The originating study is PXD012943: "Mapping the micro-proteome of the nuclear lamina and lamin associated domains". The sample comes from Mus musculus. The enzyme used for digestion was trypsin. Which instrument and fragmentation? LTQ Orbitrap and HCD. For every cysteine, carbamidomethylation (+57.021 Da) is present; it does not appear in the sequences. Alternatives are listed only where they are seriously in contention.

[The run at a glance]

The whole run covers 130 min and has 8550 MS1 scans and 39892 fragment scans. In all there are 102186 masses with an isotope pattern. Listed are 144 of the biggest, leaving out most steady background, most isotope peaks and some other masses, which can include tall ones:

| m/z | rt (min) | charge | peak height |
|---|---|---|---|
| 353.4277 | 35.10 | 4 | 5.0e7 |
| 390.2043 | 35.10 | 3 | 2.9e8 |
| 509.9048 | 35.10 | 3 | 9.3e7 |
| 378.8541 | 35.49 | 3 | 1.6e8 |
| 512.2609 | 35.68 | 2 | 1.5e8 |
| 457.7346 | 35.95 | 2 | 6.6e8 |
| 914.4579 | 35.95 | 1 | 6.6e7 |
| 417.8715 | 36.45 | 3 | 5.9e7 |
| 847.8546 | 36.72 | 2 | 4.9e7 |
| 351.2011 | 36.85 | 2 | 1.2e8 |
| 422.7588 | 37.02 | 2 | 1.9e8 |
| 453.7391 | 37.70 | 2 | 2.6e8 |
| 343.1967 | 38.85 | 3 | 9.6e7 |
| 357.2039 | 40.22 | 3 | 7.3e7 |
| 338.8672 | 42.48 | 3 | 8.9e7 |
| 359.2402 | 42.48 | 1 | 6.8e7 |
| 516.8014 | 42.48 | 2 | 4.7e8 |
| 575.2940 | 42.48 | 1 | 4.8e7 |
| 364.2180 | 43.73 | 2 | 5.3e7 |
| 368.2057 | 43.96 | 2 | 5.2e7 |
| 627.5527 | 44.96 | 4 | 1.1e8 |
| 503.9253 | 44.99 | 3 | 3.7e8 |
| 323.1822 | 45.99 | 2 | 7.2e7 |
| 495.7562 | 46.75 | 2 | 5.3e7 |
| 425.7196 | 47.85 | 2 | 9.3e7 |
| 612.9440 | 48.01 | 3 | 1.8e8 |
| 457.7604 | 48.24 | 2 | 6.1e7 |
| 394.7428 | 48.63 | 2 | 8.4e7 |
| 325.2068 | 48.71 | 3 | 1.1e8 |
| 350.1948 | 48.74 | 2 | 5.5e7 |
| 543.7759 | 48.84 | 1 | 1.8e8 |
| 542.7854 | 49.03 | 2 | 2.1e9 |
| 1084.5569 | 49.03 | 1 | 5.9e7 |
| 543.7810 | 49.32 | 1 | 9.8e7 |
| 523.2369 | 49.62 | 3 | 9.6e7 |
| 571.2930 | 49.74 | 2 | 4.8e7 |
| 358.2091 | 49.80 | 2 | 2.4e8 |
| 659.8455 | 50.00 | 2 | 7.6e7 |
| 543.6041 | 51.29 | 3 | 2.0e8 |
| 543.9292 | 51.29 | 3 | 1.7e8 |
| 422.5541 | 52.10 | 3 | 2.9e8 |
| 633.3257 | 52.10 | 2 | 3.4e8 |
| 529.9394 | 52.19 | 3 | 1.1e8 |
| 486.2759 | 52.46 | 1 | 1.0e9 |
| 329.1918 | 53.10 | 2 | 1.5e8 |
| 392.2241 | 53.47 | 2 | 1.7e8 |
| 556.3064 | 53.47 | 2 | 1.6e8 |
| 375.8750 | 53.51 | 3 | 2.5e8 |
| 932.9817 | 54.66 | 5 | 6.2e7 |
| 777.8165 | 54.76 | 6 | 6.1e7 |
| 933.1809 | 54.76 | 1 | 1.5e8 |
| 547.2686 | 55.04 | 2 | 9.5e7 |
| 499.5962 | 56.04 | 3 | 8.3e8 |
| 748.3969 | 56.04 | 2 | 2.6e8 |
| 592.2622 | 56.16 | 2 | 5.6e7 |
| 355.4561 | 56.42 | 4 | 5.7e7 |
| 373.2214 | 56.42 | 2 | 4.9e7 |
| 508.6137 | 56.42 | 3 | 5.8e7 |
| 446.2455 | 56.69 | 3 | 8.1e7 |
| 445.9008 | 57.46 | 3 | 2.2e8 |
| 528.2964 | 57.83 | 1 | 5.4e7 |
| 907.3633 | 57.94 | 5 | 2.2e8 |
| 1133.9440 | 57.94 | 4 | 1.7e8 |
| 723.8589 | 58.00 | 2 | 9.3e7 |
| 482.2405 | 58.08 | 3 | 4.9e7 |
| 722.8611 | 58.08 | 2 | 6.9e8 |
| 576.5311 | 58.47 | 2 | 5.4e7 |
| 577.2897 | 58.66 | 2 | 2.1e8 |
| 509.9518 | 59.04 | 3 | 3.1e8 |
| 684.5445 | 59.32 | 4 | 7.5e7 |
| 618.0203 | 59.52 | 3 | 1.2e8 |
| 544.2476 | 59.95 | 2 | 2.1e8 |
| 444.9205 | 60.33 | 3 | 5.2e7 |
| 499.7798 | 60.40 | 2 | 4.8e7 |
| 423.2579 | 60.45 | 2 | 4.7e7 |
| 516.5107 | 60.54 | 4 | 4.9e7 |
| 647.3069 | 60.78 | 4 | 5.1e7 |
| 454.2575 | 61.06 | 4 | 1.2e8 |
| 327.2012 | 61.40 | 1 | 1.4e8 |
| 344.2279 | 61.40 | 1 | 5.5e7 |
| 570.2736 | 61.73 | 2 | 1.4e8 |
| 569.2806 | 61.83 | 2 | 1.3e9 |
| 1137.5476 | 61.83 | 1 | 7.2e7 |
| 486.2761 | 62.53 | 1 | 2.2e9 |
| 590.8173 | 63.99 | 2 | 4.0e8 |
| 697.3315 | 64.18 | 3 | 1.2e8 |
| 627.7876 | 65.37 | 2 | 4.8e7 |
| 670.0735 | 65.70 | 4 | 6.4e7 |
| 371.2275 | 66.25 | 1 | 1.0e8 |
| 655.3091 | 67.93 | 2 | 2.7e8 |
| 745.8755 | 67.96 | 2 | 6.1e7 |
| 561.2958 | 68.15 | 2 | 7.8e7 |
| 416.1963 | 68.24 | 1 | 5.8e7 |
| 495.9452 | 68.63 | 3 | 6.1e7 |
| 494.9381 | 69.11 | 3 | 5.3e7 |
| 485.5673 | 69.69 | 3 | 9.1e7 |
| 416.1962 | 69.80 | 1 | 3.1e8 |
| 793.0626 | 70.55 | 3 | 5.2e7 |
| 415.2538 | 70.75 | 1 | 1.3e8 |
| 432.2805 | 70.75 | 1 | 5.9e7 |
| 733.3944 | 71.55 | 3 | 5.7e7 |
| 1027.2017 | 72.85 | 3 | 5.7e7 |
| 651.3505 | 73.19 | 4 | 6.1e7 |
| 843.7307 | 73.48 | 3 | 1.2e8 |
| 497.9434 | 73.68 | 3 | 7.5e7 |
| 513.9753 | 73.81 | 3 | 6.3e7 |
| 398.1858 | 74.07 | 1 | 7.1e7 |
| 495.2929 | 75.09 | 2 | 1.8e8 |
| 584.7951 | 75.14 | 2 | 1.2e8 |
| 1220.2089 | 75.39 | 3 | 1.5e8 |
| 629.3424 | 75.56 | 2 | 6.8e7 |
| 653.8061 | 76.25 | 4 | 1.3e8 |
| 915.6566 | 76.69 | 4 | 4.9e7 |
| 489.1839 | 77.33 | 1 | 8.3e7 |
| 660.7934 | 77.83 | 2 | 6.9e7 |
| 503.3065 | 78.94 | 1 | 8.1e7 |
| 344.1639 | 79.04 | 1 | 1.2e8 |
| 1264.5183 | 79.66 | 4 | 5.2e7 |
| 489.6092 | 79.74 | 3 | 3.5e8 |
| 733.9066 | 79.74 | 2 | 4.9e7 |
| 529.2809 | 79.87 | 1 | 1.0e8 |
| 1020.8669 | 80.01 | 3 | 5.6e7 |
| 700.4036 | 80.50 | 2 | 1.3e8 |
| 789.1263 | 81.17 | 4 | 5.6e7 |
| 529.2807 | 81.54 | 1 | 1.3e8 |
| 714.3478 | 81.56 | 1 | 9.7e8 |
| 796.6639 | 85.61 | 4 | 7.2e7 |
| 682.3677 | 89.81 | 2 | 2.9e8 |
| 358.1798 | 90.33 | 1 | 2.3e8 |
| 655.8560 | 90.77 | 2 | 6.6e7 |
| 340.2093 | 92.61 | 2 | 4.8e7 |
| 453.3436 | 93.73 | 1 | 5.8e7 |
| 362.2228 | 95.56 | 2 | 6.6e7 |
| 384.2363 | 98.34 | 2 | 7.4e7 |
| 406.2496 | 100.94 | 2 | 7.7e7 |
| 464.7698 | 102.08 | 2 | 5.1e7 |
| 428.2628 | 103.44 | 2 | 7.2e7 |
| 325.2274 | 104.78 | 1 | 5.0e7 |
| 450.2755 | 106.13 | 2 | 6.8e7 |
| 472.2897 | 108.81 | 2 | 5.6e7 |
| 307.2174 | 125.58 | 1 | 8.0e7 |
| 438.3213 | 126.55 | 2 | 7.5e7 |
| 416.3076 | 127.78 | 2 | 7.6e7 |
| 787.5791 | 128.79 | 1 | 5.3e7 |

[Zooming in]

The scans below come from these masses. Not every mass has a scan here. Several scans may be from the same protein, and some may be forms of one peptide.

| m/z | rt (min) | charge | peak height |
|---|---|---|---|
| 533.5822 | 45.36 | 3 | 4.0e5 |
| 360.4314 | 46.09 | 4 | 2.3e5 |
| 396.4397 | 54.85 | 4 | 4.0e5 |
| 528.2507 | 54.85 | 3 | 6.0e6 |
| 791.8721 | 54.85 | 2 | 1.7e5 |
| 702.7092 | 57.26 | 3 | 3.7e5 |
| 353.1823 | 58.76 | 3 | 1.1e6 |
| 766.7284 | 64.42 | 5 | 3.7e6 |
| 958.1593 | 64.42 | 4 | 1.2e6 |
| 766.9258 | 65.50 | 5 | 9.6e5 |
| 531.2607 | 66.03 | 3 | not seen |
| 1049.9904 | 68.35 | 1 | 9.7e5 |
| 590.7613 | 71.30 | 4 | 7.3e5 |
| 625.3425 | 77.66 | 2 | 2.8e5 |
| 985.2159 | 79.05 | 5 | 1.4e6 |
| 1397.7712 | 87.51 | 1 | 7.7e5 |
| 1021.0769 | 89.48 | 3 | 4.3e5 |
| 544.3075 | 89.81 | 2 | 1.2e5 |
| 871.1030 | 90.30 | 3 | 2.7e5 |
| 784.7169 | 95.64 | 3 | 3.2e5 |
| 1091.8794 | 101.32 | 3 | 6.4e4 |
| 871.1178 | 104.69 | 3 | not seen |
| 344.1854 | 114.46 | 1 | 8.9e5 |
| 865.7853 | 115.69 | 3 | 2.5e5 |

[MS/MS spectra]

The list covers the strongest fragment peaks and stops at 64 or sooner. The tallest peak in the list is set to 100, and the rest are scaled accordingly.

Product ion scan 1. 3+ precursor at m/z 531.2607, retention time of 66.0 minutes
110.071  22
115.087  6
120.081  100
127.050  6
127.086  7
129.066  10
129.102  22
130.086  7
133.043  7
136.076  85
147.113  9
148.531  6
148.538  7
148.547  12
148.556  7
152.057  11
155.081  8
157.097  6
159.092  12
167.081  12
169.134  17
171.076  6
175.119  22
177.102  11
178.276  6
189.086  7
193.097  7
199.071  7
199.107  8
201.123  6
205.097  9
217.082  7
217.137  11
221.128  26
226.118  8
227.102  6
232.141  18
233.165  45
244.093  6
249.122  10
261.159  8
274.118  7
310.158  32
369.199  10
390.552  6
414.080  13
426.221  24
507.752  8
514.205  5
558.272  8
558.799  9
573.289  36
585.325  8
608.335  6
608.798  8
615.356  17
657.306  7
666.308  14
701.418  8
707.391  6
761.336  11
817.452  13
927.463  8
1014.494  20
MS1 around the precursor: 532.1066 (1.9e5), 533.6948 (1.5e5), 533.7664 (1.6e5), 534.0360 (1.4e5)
Putative peptide: FIDTTSK[Biotin]FGHGR
Certainty: 90%
Protein: Large ribosomal subunit protein uL3 (Rpl3, P27659)
Fragment assignments: 110.071 is immonium H; 120.081 is immonium F; 171.076 is internal TS-H2O; 175.119 is y1; 177.102 is internal FG-CO; 189.086 is internal TS; 199.071 is internal DT-H2O; 205.097 is internal FG; 217.082 is internal DT; 232.141 is y2; 233.165 is a2; 261.159 is b2; 369.199 is y3; 426.221 is y4; 507.752 is y7++; 558.272 is y8++; 573.289 is y5; 608.798 is y9++; 657.306 is y10-H2O++; 666.308 is y10++; 927.463 is y6; 1014.494 is y7

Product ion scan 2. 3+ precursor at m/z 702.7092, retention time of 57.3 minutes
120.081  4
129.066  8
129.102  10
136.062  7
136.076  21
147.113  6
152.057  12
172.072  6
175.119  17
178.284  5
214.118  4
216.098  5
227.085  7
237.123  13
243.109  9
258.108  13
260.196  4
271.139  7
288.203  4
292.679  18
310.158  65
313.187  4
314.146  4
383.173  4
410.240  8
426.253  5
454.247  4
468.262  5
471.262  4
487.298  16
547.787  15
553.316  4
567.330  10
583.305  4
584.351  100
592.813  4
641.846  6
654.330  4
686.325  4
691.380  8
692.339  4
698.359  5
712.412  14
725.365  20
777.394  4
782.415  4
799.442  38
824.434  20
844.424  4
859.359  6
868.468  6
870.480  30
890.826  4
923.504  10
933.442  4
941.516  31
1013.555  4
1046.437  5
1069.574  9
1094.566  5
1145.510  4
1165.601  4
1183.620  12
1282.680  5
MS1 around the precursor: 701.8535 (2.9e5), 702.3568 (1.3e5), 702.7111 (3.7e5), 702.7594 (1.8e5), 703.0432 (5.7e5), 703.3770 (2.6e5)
Putative peptide: AGELK[Biotin]VVNGAAASQPPSKR
Certainty: 85%
Other contenders: anything else, 15%
Protein: Splicing factor 3B subunit 1 (Sf3b1, Q99NB9)
Fragment assignments: 129.066 is b2; 172.072 is internal NG; 175.119 is y1; 214.118 is internal VN; 216.098 is internal SQ; 243.109 is internal NGA; 258.108 is b3; 271.139 is internal VNG; 292.679 is y5++; 313.187 is internal VVN; 314.146 is internal NGAA; 410.240 is internal PPSK; 426.253 is internal K[Biotin]V-CO; 454.247 is internal K[Biotin]V; 468.262 is internal LK[Biotin]; 471.262 is y9++; 487.298 is y4; 547.787 is b9++; 553.316 is internal K[Biotin]VV; 567.330 is y5-NH3; 583.305 is b10++; 584.351 is y5; 641.846 is y13++; 654.330 is internal GELK[Biotin]; 691.380 is y14++; 712.412 is y6; 725.365 is b5; 782.415 is y7-NH3; 799.442 is y7; 824.434 is b6; 868.468 is y15++; 870.480 is y8; 923.504 is b7; 941.516 is y9; 1069.574 is y11; 1094.566 is b9; 1165.601 is b10; 1183.620 is y12; 1282.680 is y13

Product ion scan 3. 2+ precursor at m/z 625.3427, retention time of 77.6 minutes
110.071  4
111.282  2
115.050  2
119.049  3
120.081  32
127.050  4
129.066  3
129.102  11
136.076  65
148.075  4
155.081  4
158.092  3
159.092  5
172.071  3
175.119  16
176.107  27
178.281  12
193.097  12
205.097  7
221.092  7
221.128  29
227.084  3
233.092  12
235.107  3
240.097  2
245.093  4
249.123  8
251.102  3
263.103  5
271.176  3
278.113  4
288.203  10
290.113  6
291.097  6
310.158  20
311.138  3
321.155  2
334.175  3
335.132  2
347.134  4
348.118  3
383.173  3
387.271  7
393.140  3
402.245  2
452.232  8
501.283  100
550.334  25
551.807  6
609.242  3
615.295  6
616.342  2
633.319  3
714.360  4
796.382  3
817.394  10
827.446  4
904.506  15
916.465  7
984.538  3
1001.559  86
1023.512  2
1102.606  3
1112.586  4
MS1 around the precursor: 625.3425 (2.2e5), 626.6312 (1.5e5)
Putative peptide: FTPK[Biotin]YVLR
Certainty: 90%
Protein: Lamin-B2 (Lmnb2, P21619)
Fragment assignments: 120.081 is immonium F; 136.076 is immonium Y; 158.092 is y1-NH3; 175.119 is y1; 221.128 is a2; 249.123 is b2; 271.176 is y2-NH3; 288.203 is y2; 387.271 is y3; 452.232 is internal PK[Biotin]; 501.283 is y6++; 550.334 is y4; 551.807 is y7++; 615.295 is internal PK[Biotin]Y; 616.342 is p-H2O++; 714.360 is internal PK[Biotin]YV; 827.446 is internal PK[Biotin]YVL; 904.506 is y5; 984.538 is y6-NH3; 1001.559 is y6; 1102.606 is y7

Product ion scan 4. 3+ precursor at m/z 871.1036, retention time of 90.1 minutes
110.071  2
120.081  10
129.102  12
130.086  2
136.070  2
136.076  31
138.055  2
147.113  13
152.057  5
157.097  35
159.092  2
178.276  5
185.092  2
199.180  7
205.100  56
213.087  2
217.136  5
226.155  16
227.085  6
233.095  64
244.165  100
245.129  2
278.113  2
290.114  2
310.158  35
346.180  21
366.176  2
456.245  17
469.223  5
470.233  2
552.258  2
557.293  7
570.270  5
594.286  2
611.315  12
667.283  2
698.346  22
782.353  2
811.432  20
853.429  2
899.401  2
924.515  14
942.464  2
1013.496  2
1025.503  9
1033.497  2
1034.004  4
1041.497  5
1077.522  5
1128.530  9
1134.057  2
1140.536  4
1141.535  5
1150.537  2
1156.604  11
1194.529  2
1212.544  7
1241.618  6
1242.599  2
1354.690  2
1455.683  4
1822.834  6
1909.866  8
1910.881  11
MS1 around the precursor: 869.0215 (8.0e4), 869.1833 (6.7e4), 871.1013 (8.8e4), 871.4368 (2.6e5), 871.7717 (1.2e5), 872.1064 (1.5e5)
Putative peptide: TMIISPERLDPFADGGK[Biotin]TPDPK
Certainty: 35%
Other contenders: anything else, 65%
Protein: Splicing factor 3B subunit 1 (Sf3b1, Q99NB9), if the peptide is right
Fragment assignments: 120.081 is immonium F; 129.102 is y1-H2O; 130.086 is y1-NH3; 147.113 is y1; 157.097 is internal SP-CO; 185.092 is internal SP; 205.100 is a2; 213.087 is internal DP; 226.155 is y2-H2O; 233.095 is b2; 244.165 is y2; 245.129 is internal PF; 346.180 is b3; 456.245 is y4; 469.223 is internal GGK[Biotin]; 470.233 is internal SPER; 557.293 is y5; 570.270 is internal GGK[Biotin]T; 611.315 is internal PERLD; 1025.503 is y8; 1033.497 is y17++; 1034.004 is y17++ isotope; 1140.536 is y9; 1141.535 is y9 isotope; 1156.604 is b10; 1455.683 is y12

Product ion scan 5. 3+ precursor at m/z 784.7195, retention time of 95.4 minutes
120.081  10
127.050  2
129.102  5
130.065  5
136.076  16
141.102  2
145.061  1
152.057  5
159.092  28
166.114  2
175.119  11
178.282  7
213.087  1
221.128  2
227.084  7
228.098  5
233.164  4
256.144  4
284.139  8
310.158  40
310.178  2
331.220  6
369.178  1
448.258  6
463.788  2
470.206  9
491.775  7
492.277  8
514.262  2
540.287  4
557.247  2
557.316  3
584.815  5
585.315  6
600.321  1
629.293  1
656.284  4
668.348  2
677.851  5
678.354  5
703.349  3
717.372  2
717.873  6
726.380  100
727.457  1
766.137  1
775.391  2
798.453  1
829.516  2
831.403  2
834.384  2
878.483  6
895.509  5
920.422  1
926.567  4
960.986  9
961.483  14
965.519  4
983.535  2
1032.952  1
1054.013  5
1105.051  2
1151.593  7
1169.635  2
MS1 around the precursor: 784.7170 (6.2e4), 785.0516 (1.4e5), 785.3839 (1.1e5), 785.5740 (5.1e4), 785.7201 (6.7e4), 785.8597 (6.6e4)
Putative peptide: GSTWK[Biotin]DPWWSPIQPERR
Certainty: 90%
Protein: Homeobox protein cut-like 1 (Cux1, P53564)
Fragment assignments: 127.050 is b2-H2O; 145.061 is b2; 159.092 is immonium W; 166.114 is y2++; 175.119 is y1; 213.087 is internal DP; 228.098 is b3-H2O; 256.144 is internal PW-CO; 284.139 is internal PW; 331.220 is y2; 448.258 is y7++; 470.206 is internal K[Biotin]D; 491.775 is y8++; 492.277 is y8++ isotope; 540.287 is y4-NH3; 557.247 is internal PWWS; 557.316 is y4; 584.815 is y9++; 585.315 is y9++ isotope; 656.284 is internal WK[Biotin]D; 668.348 is y5-NH3; 677.851 is y10++; 678.354 is y10++ isotope; 717.372 is y11-H2O++; 717.873 is y11-NH3++; 726.380 is y11++; 798.453 is y6; 834.384 is b12++; 878.483 is y7-NH3; 895.509 is y7; 960.986 is y13++; 961.483 is y13++ isotope; 965.519 is y8-NH3; 1054.013 is y14++; 1151.593 is y9-NH3

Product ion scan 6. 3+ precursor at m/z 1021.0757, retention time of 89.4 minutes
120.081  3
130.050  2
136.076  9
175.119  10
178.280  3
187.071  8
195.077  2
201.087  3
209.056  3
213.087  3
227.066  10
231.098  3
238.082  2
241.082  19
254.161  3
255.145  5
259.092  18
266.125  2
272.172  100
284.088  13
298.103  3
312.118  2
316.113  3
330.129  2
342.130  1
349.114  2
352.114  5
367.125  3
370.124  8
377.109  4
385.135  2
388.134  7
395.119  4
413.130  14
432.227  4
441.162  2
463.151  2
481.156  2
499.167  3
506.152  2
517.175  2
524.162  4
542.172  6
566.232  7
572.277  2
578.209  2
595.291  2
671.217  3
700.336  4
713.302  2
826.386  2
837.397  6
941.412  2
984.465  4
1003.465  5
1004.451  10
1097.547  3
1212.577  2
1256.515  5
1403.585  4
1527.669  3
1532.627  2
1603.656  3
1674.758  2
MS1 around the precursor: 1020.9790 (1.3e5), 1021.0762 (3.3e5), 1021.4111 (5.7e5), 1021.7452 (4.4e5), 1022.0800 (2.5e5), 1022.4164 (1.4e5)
Putative peptide: EN[Ammonia-loss]GEEEEEEEAEFGEEDLFHQQGDPR
Certainty: 75%
Other contenders: anything else, 25%
Protein: Lamin-B2 (Lmnb2, P21619), if the peptide is right
Fragment assignments: 120.081 is immonium F; 175.119 is y1; 187.071 is internal GE; 201.087 is internal EA; 209.056 is b2-H2O; 213.087 is internal DP; 227.066 is b2; 231.098 is internal EE-CO; 241.082 is internal EE-H2O; 254.161 is y2-H2O; 255.145 is y2-NH3; 259.092 is internal EE; 266.125 is internal HQ; 272.172 is y2; 284.088 is b3; 298.103 is internal GEE-H2O; 312.118 is internal EEA-H2O; 316.113 is internal GEE; 330.129 is internal EEA; 370.124 is internal EEE-H2O; 385.135 is a4; 388.134 is internal EEE; 395.119 is b4-H2O; 413.130 is b4; 517.175 is internal EEEE; 524.162 is b5-H2O; 542.172 is b5; 572.277 is y5; 671.217 is b6; 700.336 is y6; 837.397 is y7; 984.465 is y8; 1097.547 is y9; 1212.577 is y10; 1527.669 is y13; 1674.758 is y14

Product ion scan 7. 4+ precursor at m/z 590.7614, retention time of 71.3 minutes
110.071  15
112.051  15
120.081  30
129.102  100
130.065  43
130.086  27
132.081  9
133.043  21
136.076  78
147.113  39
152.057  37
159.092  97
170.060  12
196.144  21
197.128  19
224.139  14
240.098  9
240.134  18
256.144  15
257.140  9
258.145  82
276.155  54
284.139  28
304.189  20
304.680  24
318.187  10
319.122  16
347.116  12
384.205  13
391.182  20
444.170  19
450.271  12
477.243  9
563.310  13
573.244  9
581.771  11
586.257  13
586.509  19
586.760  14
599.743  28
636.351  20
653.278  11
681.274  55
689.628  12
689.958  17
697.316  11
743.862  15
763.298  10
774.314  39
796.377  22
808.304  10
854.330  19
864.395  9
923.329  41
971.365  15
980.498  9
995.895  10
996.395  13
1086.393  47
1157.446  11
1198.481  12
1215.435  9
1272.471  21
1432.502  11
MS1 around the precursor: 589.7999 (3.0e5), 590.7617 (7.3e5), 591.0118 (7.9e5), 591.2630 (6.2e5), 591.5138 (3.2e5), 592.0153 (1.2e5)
Putative peptide: QLKPWCWYCNRDFDDEK
Certainty: 99%
Protein: BUB3-interacting and GLEBS motif-containing protein ZNF207 (Znf207, Q9JMD0)
Fragment assignments: 120.081 is immonium F; 129.102 is y1-H2O; 130.086 is y1-NH3; 133.043 is immonium C(cam); 136.076 is immonium Y; 147.113 is y1; 159.092 is immonium W; 224.139 is b2-H2O; 256.144 is internal PW-CO; 258.145 is y2-H2O; 276.155 is y2; 284.139 is internal PW; 318.187 is b5-H2O++; 319.122 is internal WC-CO; 347.116 is internal WC; 391.182 is y3; 444.170 is internal PWC; 450.271 is b4-NH3; 586.257 is p-H2O++++; 586.509 is p-NH3++++; 586.760 is p-NH3++++ isotope; 599.743 is y9++; 636.351 is b5-NH3; 653.278 is y5; 681.274 is y10++; 774.314 is y11++; 796.377 is b6-NH3; 854.330 is y12++; 995.895 is y14++; 996.395 is y14++ isotope; 1198.481 is y9

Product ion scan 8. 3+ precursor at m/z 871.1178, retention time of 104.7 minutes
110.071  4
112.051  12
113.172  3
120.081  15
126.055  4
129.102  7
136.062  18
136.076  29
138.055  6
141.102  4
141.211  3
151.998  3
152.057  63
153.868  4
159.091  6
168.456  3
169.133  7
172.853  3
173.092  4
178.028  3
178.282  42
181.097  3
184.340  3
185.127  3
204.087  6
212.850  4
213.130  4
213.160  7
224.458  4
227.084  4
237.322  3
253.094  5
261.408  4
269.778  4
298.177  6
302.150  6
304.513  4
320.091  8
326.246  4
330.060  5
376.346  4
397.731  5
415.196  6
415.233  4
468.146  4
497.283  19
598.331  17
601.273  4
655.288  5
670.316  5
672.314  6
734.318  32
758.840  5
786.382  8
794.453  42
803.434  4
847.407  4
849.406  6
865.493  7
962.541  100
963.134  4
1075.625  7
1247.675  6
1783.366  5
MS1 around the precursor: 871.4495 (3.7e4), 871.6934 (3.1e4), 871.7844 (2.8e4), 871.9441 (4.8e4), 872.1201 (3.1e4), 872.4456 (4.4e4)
Putative peptide: TGANAQFLPGFLM[Oxidation]GDLPAPVTPQPR
Certainty: 90%
Protein: Nucleoporin NUP35 (Nup35, Q8R4R6)
Fragment assignments: 120.081 is immonium F; 298.177 is internal PVT; 302.150 is internal PGF; 320.091 is internal M[Oxidation]GD; 397.731 is y7++; 415.196 is b5; 415.233 is internal FLPG; 497.283 is y4; 598.331 is y5; 672.314 is b7-H2O; 786.382 is b8-NH3; 794.453 is y7; 865.493 is y8; 962.541 is y9; 1075.625 is y10; 1247.675 is y12

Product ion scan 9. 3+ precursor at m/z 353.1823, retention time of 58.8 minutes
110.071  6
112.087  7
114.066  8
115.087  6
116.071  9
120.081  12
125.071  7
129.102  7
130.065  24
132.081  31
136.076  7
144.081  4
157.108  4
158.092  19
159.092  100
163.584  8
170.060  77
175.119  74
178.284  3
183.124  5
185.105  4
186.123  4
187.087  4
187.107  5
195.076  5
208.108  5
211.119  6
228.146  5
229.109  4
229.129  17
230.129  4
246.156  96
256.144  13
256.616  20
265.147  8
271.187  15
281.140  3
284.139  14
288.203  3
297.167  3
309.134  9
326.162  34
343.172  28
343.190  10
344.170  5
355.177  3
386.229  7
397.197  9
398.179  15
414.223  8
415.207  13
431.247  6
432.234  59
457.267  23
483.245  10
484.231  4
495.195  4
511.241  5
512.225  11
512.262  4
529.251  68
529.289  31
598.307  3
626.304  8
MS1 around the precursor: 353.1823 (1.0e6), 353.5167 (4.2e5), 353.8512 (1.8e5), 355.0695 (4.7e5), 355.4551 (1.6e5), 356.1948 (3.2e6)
Putative peptide: WRADPWAR
Certainty: 99%
Protein: Lysine-specific histone demethylase 1A (Kdm1a, Q6ZQ88)
Fragment assignments: 112.087 is immonium R-NH3; 157.108 is y1-H2O; 158.092 is y1-NH3; 159.092 is immonium W; 163.584 is b2-NH3++; 175.119 is y1; 208.108 is y3-NH3++; 228.146 is y2-H2O; 229.129 is y2-NH3; 246.156 is y2; 256.144 is internal PW-CO; 256.616 is b4-NH3++; 265.147 is y4++; 284.139 is internal PW; 326.162 is b2-NH3; 343.172 is internal RAD; 343.190 is b2; 355.177 is internal PWA; 386.229 is a3; 397.197 is b3-NH3; 398.179 is b6-NH3++; 414.223 is b3; 415.207 is y3-NH3; 432.234 is y3; 511.241 is b4-H2O; 512.225 is b4-NH3; 512.262 is y4-NH3; 529.251 is b4; 529.289 is y4; 598.307 is a5; 626.304 is b5

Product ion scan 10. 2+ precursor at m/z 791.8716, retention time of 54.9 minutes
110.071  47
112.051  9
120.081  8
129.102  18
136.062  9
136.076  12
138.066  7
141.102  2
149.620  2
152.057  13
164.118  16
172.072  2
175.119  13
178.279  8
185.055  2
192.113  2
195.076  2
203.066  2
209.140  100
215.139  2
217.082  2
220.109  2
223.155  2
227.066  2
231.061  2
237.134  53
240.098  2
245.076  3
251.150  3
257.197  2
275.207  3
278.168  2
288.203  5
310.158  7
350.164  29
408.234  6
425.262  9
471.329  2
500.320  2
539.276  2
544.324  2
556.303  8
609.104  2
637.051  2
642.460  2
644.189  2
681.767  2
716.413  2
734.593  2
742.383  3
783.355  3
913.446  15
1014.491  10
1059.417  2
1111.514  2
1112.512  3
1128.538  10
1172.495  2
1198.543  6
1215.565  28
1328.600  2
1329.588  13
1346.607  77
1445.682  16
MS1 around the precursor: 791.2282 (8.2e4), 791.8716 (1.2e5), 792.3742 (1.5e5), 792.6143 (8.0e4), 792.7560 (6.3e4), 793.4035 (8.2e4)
Putative peptide: HVMSNTGNWMHIR
Certainty: 99%
Protein: Nucleoporin NUP35 (Nup35, Q8R4R6)
Fragment assignments: 110.071 is immonium H; 172.072 is internal GN; 175.119 is y1; 209.140 is a2; 223.155 is internal HI-CO; 237.134 is b2; 251.150 is internal HI; 288.203 is y2; 350.164 is b3-H2O; 408.234 is y3-NH3; 425.262 is y3; 539.276 is y4-NH3; 556.303 is y4; 742.383 is y5; 783.355 is p-NH3++; 913.446 is y7; 1014.491 is y8; 1111.514 is y9-NH3; 1112.512 is y9-NH3 isotope; 1128.538 is y9; 1198.543 is y10-NH3; 1215.565 is y10; 1328.600 is y11-H2O; 1329.588 is y11-NH3; 1346.607 is y11; 1445.682 is y12

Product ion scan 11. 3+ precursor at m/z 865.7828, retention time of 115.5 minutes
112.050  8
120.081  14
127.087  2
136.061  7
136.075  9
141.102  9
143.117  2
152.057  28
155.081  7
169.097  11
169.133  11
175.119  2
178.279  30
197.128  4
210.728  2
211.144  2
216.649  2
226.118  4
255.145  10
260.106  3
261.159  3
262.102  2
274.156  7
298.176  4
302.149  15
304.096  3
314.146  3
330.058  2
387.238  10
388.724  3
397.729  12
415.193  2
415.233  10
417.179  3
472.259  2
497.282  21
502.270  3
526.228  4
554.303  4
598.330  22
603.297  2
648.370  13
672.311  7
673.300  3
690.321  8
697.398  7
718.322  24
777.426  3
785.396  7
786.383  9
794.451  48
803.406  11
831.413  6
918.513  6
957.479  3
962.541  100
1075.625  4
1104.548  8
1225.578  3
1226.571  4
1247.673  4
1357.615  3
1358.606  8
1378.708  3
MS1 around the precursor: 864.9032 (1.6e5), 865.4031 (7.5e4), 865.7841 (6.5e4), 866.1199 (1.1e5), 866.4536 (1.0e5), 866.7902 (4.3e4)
Compared with scan 8, the neutral mass is about 16.01 Da lighter. The peaks in common include scan 8's b5, y4, y5, y7, y7++, y9, y10 and y12.
Putative peptide: TGANAQFLPGFLMGDLPAPVTPQPR
Certainty: 99%
Protein: Nucleoporin NUP35 (Nup35, Q8R4R6)
Fragment assignments: 120.081 is immonium F; 127.087 is internal PG-CO; 141.102 is internal PA-CO; 155.081 is internal PG; 169.097 is internal PA; 169.133 is internal PV-CO; 175.119 is y1; 197.128 is internal PV; 211.144 is internal LP; 226.118 is internal PQ; 255.145 is y2-NH3; 261.159 is internal FL; 298.176 is internal PVT; 302.149 is internal PGF; 304.096 is internal MGD; 314.146 is internal NAQ; 388.724 is y7-H2O++; 397.729 is y7++; 415.193 is b5; 415.233 is internal FLPG; 417.179 is internal LMGD; 497.282 is y4; 526.228 is b6-NH3; 598.330 is y5; 603.297 is internal PGFLMG; 672.311 is b7-H2O; 690.321 is b7; 697.398 is y6; 777.426 is y7-NH3; 785.396 is b8-H2O; 786.383 is b8-NH3; 794.451 is y7; 803.406 is b8; 957.479 is b10; 962.541 is y9; 1075.625 is y10; 1104.548 is b11; 1247.673 is y12; 1378.708 is y13

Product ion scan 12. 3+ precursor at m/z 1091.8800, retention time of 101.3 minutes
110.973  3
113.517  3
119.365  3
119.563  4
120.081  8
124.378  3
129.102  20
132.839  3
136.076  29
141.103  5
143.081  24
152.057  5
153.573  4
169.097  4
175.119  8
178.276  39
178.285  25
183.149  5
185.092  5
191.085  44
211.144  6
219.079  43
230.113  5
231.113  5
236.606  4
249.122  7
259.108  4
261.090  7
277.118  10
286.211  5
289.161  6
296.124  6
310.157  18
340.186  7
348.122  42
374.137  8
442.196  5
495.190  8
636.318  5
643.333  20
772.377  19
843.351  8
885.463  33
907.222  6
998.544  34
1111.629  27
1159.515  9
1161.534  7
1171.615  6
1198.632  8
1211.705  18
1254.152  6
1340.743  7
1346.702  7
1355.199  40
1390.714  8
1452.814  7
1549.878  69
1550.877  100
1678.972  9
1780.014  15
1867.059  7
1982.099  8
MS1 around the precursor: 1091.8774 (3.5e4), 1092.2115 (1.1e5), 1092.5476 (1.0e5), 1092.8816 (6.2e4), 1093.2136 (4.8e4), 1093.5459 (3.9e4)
Putative peptide: SMEFAPSEGAGTQDSTKPLEVLLLEK[Biotin]NR
Certainty: 40%
Other contenders: anything else, 60%
Protein: Homeobox protein cut-like 1 (Cux1, P53564), if the peptide is right
Fragment assignments: 120.081 is immonium F; 141.103 is internal AP-CO; 169.097 is internal AP; 175.119 is y1; 183.149 is internal PL-CO; 185.092 is internal PS; 191.085 is a2; 211.144 is internal PL; 219.079 is b2; 230.113 is internal TQ; 249.122 is internal EF-CO; 259.108 is internal EF-H2O; 261.090 is internal ME; 277.118 is internal EF; 289.161 is y2; 340.186 is internal PLE; 348.122 is b3; 442.196 is internal PSEGA; 495.190 is b4; 643.333 is y3; 772.377 is y4; 885.463 is y5; 998.544 is y6; 1111.629 is y7; 1254.152 is y21-NH3++; 1452.814 is y10; 1549.878 is y11; 1550.877 is y11 isotope

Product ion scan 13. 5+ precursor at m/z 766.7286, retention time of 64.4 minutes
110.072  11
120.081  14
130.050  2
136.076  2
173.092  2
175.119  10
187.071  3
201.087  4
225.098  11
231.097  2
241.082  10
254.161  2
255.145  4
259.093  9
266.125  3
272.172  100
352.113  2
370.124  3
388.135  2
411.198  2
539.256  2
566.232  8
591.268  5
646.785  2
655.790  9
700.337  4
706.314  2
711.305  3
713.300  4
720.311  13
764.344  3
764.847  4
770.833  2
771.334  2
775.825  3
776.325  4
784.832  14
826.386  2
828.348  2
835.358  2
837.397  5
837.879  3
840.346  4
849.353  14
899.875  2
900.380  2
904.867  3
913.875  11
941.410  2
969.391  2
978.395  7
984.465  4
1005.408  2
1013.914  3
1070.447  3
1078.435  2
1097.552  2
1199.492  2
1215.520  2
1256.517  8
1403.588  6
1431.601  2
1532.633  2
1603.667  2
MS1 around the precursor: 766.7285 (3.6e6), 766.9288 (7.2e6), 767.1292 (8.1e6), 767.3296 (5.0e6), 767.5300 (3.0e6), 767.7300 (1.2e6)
Putative peptide: HSSVQGRENGEEEEEEEAEFGEEDLFHQQGDPR
Certainty: 99%
Protein: Lamin-B2 (Lmnb2, P21619)
Fragment assignments: 110.072 is immonium H; 120.081 is immonium F; 173.092 is internal EA-CO; 175.119 is y1; 187.071 is internal GE; 201.087 is internal EA; 225.098 is b2; 231.097 is internal EE-CO; 241.082 is internal EE-H2O; 254.161 is y2-H2O; 255.145 is y2-NH3; 259.093 is internal EE; 266.125 is internal HQ; 272.172 is y2; 370.124 is internal EEE-H2O; 388.135 is internal EEE; 411.198 is b4; 539.256 is b5; 591.268 is b11++; 646.785 is b12-H2O++; 655.790 is b12++; 700.337 is y6; 711.305 is b13-H2O++; 720.311 is b13++; 764.344 is y13++; 764.847 is y13++ isotope; 775.825 is b14-H2O++; 776.325 is b14-NH3++; 784.832 is b14++; 837.397 is y7; 837.879 is y14++; 840.346 is b15-H2O++; 849.353 is b15++; 904.867 is b16-H2O++; 913.875 is b16++; 969.391 is b17-H2O++; 978.395 is b17++; 984.465 is y8; 1005.408 is b18-NH3++; 1013.914 is b18++; 1078.435 is b19++; 1097.552 is y9

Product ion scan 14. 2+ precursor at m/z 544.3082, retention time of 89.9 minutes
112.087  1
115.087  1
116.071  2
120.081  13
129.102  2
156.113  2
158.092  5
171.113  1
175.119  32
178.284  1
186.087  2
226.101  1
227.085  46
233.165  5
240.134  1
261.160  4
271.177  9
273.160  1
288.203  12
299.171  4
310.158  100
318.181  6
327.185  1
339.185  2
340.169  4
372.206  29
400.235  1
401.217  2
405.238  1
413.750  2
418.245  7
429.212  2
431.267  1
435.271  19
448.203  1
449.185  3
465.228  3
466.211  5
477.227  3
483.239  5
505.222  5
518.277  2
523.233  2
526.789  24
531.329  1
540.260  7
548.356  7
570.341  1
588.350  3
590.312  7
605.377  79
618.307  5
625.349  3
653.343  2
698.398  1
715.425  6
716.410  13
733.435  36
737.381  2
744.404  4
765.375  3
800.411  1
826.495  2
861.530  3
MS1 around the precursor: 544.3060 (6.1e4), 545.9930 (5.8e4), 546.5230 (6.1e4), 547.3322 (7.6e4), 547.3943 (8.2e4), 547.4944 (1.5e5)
Putative peptide: K[Biotin]NAIFIR
Certainty: 40%
Other contenders: K[Biotin]NAIIFR, 35%; anything else, 25%
The peaks leave doubt about the order of one residue pair.
Fragment assignments (first sequence): 112.087 is immonium R-NH3; 120.081 is immonium F; 158.092 is y1-NH3; 175.119 is y1; 271.177 is y2-NH3; 288.203 is y2; 299.171 is internal NAI; 327.185 is a1; 418.245 is y3-NH3; 435.271 is y3; 523.233 is b3-NH3; 531.329 is y4-NH3; 540.260 is b3; 548.356 is y4; 625.349 is a4; 653.343 is b4; 716.410 is y6-NH3; 733.435 is y6; 800.411 is b5

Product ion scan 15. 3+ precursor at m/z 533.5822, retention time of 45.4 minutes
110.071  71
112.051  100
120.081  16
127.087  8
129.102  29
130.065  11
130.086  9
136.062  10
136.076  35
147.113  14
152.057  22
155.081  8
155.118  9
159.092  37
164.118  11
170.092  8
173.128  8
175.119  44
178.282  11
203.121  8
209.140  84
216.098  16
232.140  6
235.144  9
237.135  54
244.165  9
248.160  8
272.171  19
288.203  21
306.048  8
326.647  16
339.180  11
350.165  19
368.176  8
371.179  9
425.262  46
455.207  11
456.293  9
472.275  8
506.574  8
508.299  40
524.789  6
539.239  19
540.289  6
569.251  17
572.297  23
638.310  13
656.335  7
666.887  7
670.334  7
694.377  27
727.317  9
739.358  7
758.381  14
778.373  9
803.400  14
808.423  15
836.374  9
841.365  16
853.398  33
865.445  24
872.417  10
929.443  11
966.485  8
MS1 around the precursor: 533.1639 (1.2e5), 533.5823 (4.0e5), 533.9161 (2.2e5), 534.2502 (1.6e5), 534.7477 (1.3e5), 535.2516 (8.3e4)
Compared with scan 10, this peptide measures about 16.00 Da heavier. Recurring here: that scan's b2, y1, y2 and y3. Moved by the same mass: that scan's y4 to 572.297, y5 to 758.381, y7 to 929.443.
Putative peptide: HVMSNTGNWM[Oxidation]HIR
Certainty: 99%
Protein: Nucleoporin NUP35 (Nup35, Q8R4R6)
Fragment assignments: 110.071 is immonium H; 159.092 is immonium W; 175.119 is y1; 209.140 is a2; 216.098 is internal NT; 237.135 is b2; 288.203 is y2; 326.647 is b6-H2O++; 350.165 is b3-H2O; 368.176 is b3; 371.179 is y5-NH3++; 425.262 is y3; 455.207 is b4; 508.299 is y4-CH4SO; 569.251 is b5; 572.297 is y4; 694.377 is y5-CH4SO; 727.317 is b7; 758.381 is y5; 808.423 is y6-CH4SO; 841.365 is b8; 865.445 is y7-CH4SO; 872.417 is y6; 929.443 is y7; 966.485 is y8-CH4SO

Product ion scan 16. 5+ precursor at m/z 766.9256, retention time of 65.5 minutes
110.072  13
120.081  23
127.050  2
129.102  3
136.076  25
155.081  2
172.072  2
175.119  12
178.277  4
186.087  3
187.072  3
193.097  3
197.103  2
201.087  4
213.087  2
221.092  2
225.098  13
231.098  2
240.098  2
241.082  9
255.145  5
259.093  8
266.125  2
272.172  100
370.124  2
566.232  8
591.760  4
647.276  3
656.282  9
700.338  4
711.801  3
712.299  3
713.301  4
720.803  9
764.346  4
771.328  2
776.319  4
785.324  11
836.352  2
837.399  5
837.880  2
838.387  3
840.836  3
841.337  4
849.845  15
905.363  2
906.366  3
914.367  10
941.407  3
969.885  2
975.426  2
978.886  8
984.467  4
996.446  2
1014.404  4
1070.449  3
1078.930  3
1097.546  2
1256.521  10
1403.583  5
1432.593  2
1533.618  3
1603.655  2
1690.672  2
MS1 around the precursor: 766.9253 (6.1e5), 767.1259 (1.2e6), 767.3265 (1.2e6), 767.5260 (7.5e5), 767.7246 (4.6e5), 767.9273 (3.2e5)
Relative to scan 13, this peptide measures about 0.99 Da heavier. The peaks in common include scan 13's y1, y2, y6, y7, y8, y9, y13++ and y14++. Moved by the same mass, divided by the ion's charge: scan 13's b11++ to 591.760, b12++ to 656.282, b13++ to 720.803, b14++ to 785.324, b15++ to 849.845.
Putative peptide: HSSVQGREN[Deamidated]GEEEEEEEAEFGEEDLFHQQGDPR
Certainty: 85%
Other contenders: anything else, 15%
Protein: Lamin-B2 (Lmnb2, P21619)
Fragment assignments: 110.072 is immonium H; 120.081 is immonium F; 175.119 is y1; 186.087 is internal QG; 187.072 is internal GE; 197.103 is a2; 201.087 is internal EA; 213.087 is internal DP; 225.098 is b2; 231.098 is internal EE-CO; 241.082 is internal EE-H2O; 255.145 is y2-NH3; 259.093 is internal EE; 266.125 is internal HQ; 272.172 is y2; 591.760 is b11++; 647.276 is b12-H2O++; 656.282 is b12++; 700.338 is y6; 711.801 is b13-H2O++; 712.299 is b13-H2O++ isotope; 720.803 is b13++; 764.346 is y13++; 776.319 is b14-H2O++; 785.324 is b14++; 837.399 is y7; 837.880 is y14++; 838.387 is y14++ isotope; 840.836 is b15-H2O++; 841.337 is b15-NH3++; 849.845 is b15++; 905.363 is b16-H2O++; 914.367 is b16++; 969.885 is b17-H2O++; 978.886 is b17++; 984.467 is y8; 996.446 is b9; 1014.404 is b18++; 1078.930 is b19++; 1097.546 is y9

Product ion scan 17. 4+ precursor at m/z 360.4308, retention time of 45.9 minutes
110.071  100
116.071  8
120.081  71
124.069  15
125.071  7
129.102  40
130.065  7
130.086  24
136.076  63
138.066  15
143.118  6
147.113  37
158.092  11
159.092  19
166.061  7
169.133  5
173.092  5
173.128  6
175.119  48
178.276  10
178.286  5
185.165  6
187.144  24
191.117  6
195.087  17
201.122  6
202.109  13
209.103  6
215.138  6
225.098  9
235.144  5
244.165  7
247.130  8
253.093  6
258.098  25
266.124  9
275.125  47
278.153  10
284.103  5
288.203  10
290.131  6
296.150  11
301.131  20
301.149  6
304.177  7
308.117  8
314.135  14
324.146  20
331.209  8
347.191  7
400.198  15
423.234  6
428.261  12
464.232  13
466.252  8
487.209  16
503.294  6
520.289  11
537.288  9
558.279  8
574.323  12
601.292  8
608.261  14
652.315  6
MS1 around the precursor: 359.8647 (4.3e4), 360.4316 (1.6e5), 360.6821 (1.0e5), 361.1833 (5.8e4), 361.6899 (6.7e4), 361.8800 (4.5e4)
Putative peptide: HHSTIVYHWMK
Certainty: 99%
Protein: Regulation of nuclear pre-mRNA domain-containing protein 2 (Rprd2, Q6NXI6)
Fragment assignments: 110.071 is immonium H; 129.102 is y1-H2O; 130.086 is y1-NH3; 136.076 is immonium Y; 138.066 is b2++; 147.113 is y1; 159.092 is immonium W; 247.130 is a2; 275.125 is b2; 278.153 is y2; 301.149 is y4++; 400.198 is internal VYH; 464.232 is y3; 487.209 is internal YHW; 558.279 is b5-H2O; 601.292 is y4

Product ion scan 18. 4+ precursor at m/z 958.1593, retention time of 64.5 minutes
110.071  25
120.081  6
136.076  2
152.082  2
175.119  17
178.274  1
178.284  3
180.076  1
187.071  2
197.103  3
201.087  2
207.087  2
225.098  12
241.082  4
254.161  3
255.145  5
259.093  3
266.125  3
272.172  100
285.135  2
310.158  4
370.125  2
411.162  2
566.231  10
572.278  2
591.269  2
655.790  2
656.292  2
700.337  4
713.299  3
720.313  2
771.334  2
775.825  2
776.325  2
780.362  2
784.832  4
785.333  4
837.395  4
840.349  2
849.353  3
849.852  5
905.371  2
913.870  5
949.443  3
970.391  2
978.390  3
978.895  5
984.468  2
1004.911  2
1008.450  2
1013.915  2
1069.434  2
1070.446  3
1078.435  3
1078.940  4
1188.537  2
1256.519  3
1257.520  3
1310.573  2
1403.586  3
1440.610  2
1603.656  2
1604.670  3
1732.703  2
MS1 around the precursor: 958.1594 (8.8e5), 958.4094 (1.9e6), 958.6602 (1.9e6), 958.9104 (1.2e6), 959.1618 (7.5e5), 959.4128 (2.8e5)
The same neutral mass as scan 13, at another charge and at about the same time. The peaks in common include that scan's b17++, b18++, b19++, y1, y2, y6, y7 and y8.
Putative peptide: HSSVQGRENGEEEEEEEAEFGEEDLFHQQGDPR
Certainty: 99%
Protein: Lamin-B2 (Lmnb2, P21619)
Fragment assignments: 110.071 is immonium H; 120.081 is immonium F; 175.119 is y1; 187.071 is internal GE; 197.103 is a2; 201.087 is internal EA; 207.087 is b2-H2O; 225.098 is b2; 241.082 is internal EE-H2O; 254.161 is y2-H2O; 255.145 is y2-NH3; 259.093 is internal EE; 266.125 is internal HQ; 272.172 is y2; 285.135 is internal FH; 572.278 is y5; 591.269 is b11++; 655.790 is b12++; 656.292 is b12++ isotope; 700.337 is y6; 720.313 is b13++; 775.825 is b14-H2O++; 776.325 is b14-NH3++; 784.832 is b14++; 785.333 is b14++ isotope; 837.395 is y7; 840.349 is b15-H2O++; 849.353 is b15++; 849.852 is b15++ isotope; 913.870 is b16++; 978.390 is b17++; 978.895 is b17++ isotope; 984.468 is y8; 1004.911 is b18-H2O++; 1013.915 is b18++; 1069.434 is b19-H2O++; 1078.435 is b19++; 1078.940 is b19++ isotope; 1310.573 is b12

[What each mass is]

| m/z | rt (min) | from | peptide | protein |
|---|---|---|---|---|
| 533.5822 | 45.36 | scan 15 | HVMSNTGNWM[Oxidation]HIR | Nup35 |
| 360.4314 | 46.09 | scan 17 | HHSTIVYHWMK | Rprd2 |
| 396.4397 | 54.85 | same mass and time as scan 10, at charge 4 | HVMSNTGNWMHIR | Nup35 |
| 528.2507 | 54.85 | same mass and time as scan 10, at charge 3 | HVMSNTGNWMHIR | Nup35 |
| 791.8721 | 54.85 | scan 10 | HVMSNTGNWMHIR | Nup35 |
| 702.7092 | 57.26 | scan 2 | AGELK[Biotin]VVNGAAASQPPSKR | Sf3b1 |
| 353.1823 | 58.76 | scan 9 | WRADPWAR | Kdm1a |
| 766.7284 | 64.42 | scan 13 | HSSVQGRENGEEEEEEEAEFGEEDLFHQQGDPR | Lmnb2 |
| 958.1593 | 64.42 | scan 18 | HSSVQGRENGEEEEEEEAEFGEEDLFHQQGDPR | Lmnb2 |
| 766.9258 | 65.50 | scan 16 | HSSVQGREN[Deamidated]GEEEEEEEAEFGEEDLFHQQGDPR | Lmnb2 |
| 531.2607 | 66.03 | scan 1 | FIDTTSK[Biotin]FGHGR | Rpl3 |
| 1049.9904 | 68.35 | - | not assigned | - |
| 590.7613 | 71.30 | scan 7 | QLKPWCWYCNRDFDDEK | Znf207 |
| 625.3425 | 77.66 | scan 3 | FTPK[Biotin]YVLR | Lmnb2 |
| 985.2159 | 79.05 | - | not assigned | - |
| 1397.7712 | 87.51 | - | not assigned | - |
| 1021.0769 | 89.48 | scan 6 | EN[Ammonia-loss]GEEEEEEEAEFGEEDLFHQQGDPR (uncertain) | Lmnb2, if the peptide is right |
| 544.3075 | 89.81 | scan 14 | K[Biotin]NAIFIR (only a guess) | - |
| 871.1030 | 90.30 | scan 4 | TMIISPERLDPFADGGK[Biotin]TPDPK (only a guess) | Sf3b1, if the peptide is right |
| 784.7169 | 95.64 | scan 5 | GSTWK[Biotin]DPWWSPIQPERR | Cux1 |
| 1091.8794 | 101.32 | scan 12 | SMEFAPSEGAGTQDSTKPLEVLLLEK[Biotin]NR (only a guess) | Cux1, if the peptide is right |
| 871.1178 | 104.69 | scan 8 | TGANAQFLPGFLM[Oxidation]GDLPAPVTPQPR | Nup35 |
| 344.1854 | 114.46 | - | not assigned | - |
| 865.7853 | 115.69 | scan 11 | TGANAQFLPGFLMGDLPAPVTPQPR | Nup35 |

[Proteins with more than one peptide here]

- Scans 3, 13, 16 and 18: 2 peptides of Lamin-B2 (Lmnb2, P21619). These scans cover residues 493-500 and 555-587 of its 596 residues. Scan 6 may belong here too.
- Scans 8, 10, 11 and 15: 2 peptides of Nucleoporin NUP35 (Nup35, Q8R4R6). These scans cover residues 28-52 and 201-213 of its 325 residues.